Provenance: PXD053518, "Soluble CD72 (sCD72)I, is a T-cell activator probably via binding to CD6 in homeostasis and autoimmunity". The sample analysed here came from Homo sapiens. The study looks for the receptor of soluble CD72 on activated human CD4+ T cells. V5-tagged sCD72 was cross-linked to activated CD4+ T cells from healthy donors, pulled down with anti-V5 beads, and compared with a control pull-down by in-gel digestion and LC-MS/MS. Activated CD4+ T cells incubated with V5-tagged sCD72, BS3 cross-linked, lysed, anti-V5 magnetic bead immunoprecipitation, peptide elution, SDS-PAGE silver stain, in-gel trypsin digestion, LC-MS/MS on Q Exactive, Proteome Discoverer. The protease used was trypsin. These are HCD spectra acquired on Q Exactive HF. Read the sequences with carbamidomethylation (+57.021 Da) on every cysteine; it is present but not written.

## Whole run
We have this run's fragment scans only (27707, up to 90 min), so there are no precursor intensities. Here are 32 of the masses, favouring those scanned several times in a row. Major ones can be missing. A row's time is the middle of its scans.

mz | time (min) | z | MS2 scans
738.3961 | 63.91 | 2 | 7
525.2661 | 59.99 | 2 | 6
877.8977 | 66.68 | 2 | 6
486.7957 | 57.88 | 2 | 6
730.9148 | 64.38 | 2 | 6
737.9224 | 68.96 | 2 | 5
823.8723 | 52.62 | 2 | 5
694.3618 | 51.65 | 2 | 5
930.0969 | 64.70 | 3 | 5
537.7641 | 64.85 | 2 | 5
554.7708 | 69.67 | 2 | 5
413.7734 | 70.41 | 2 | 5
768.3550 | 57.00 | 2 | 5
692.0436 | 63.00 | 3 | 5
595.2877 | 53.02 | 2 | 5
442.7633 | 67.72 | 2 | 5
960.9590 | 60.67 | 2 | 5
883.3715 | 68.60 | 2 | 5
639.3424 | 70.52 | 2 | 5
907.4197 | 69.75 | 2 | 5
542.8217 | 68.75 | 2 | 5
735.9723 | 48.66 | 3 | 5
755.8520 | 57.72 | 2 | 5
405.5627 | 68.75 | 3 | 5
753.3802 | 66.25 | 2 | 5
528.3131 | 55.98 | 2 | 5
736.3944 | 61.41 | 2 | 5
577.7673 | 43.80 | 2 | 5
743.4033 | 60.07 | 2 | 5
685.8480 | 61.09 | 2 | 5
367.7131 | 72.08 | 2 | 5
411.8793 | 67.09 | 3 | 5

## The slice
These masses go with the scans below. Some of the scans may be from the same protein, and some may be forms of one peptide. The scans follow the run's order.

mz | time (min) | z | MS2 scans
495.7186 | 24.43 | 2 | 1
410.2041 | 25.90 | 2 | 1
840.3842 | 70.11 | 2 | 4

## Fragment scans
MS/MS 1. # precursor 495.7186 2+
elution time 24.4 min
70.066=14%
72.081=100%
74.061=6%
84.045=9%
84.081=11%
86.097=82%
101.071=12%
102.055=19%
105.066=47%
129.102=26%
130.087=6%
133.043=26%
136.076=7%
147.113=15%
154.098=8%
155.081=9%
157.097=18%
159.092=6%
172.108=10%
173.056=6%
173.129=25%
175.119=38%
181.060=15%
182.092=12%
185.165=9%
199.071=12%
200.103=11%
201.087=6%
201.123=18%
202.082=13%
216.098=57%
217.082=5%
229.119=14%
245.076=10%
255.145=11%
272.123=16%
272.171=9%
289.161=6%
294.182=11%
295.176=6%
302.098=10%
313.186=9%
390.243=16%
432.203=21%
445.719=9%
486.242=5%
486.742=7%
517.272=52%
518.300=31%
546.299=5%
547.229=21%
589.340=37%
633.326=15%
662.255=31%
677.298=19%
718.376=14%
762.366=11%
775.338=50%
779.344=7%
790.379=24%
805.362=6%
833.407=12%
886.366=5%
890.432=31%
Fragment matches:
mz,ion
175.119,y(1)
272.171,y(2)
432.203,y(3)
547.229,y(4)
662.255,y(5)
775.338,y(6)
216.098,b(2)
255.145,y(2)-17
886.366,y(7)-17
199.071,b(2)-17
70.066,imm. P
84.045,imm. Q-17
86.097,imm. L/I
101.071,imm. Q
133.043,imm. C(cam)
Likeliest peptide: SQLDDCPR [confident, 99%]
Source protein: SAM domain-containing protein SAMSN-1 (SAMSN1, Q9NSI8)

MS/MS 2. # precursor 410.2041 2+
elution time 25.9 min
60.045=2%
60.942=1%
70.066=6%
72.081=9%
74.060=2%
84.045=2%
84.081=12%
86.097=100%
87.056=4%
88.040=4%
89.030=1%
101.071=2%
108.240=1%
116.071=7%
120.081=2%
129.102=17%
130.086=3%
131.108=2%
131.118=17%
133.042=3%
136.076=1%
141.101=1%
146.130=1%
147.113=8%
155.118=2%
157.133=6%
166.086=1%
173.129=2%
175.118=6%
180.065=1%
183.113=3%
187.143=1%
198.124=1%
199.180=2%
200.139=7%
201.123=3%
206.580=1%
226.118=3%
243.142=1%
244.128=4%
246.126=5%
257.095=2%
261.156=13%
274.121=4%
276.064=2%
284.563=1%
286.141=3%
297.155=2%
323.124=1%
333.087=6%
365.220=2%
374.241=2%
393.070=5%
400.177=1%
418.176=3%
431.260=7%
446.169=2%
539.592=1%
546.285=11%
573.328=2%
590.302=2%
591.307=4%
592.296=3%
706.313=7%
Fragment matches:
mz,ion
147.113,y(1)
261.156,y(2)
374.241,y(3)
431.260,y(4)
546.285,y(5)
706.313,y(6)
274.121,b(2)
446.169,b(4)
129.102,y(1)-18
130.086,y(1)-17
243.142,y(2)-18
244.128,y(2)-17
246.126,a(2)
418.176,a(4)
276.064,int(CD)
286.141,int(DGI)
333.087,int(CDG)
84.081,imm. K-17
86.097,imm. L/I
87.056,imm. N
88.040,imm. D
133.042,imm. C(cam)
Likeliest peptide: LCDGINK [confident, 99%]
Source protein: Tumor necrosis factor alpha-induced protein 8 (TNFAIP8, O95379)

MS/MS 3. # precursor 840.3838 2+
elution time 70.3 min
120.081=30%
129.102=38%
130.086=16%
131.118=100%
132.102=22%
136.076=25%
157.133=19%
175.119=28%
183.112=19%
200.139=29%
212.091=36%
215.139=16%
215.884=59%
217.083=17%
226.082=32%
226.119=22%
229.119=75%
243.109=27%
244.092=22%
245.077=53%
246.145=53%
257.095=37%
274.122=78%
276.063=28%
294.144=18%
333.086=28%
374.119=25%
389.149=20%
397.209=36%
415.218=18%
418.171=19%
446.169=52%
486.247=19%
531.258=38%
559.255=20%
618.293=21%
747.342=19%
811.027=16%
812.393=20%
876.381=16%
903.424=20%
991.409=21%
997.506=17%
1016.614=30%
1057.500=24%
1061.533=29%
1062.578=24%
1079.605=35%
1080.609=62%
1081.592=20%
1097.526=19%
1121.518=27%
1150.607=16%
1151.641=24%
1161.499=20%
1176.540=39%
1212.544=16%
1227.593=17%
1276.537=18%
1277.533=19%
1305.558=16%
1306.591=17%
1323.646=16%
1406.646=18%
Relative to scan 2, the neutral mass is about 860.36 Da heavier. The peaks in common include scan 2's b(2) and b(4). Shifted by that mass: scan 2's y(2) to 1121.518 (y(9) here), y(5) to 1406.646 (y(12) here).
Fragment matches:
mz,ion
132.102,y(1)
246.145,y(2)
1121.518,y(9)
1406.646,y(12)
274.122,b(2)
389.149,b(3)
446.169,b(4)
559.255,b(5)
531.258,b(9)(2+)
1176.540,b(10)
229.119,y(2)-17
333.086,int(CDG)
374.119,int(DEE)
Likeliest peptide: LCDGINKM(ox)LDEENI [confident, 99%]
Source protein: Tumor necrosis factor alpha-induced protein 8 (TNFAIP8, O95379)

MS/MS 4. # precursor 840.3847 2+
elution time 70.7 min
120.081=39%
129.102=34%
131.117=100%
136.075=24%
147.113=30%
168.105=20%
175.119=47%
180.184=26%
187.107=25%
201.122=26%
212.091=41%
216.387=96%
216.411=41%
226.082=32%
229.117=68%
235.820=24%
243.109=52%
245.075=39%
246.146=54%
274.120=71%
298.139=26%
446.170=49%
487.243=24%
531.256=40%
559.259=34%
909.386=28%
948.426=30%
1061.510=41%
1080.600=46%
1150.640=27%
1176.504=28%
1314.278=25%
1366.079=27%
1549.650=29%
The same precursor as scan 3 and at about the same time. Recurring here: scan 3's b(2), b(4), b(5), b(9)(2+) and y(2).
Fragment matches:
mz,ion
246.146,y(2)
274.120,b(2)
446.170,b(4)
559.259,b(5)
948.426,b(8)
1061.510,b(9)
531.256,b(9)(2+)
229.117,y(2)-17
1549.650,y(13)-17
Likeliest peptide: LCDGINKM(ox)LDEENI [fairly confident, 90%]
Source protein: Tumor necrosis factor alpha-induced protein 8 (TNFAIP8, O95379)

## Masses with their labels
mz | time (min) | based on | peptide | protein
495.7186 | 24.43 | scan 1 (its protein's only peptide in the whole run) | SQLDDCPR | SAMSN1 (rests on one peptide)
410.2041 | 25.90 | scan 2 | LCDGINK | TNFAIP8
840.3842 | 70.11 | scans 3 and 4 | LCDGINKM(ox)LDEENI | TNFAIP8

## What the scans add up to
- Scans 2, 3 and 4: 2 peptides of Tumor necrosis factor alpha-induced protein 8 (TNFAIP8, O95379). These scans cover residues 185-198 of its 198 residues.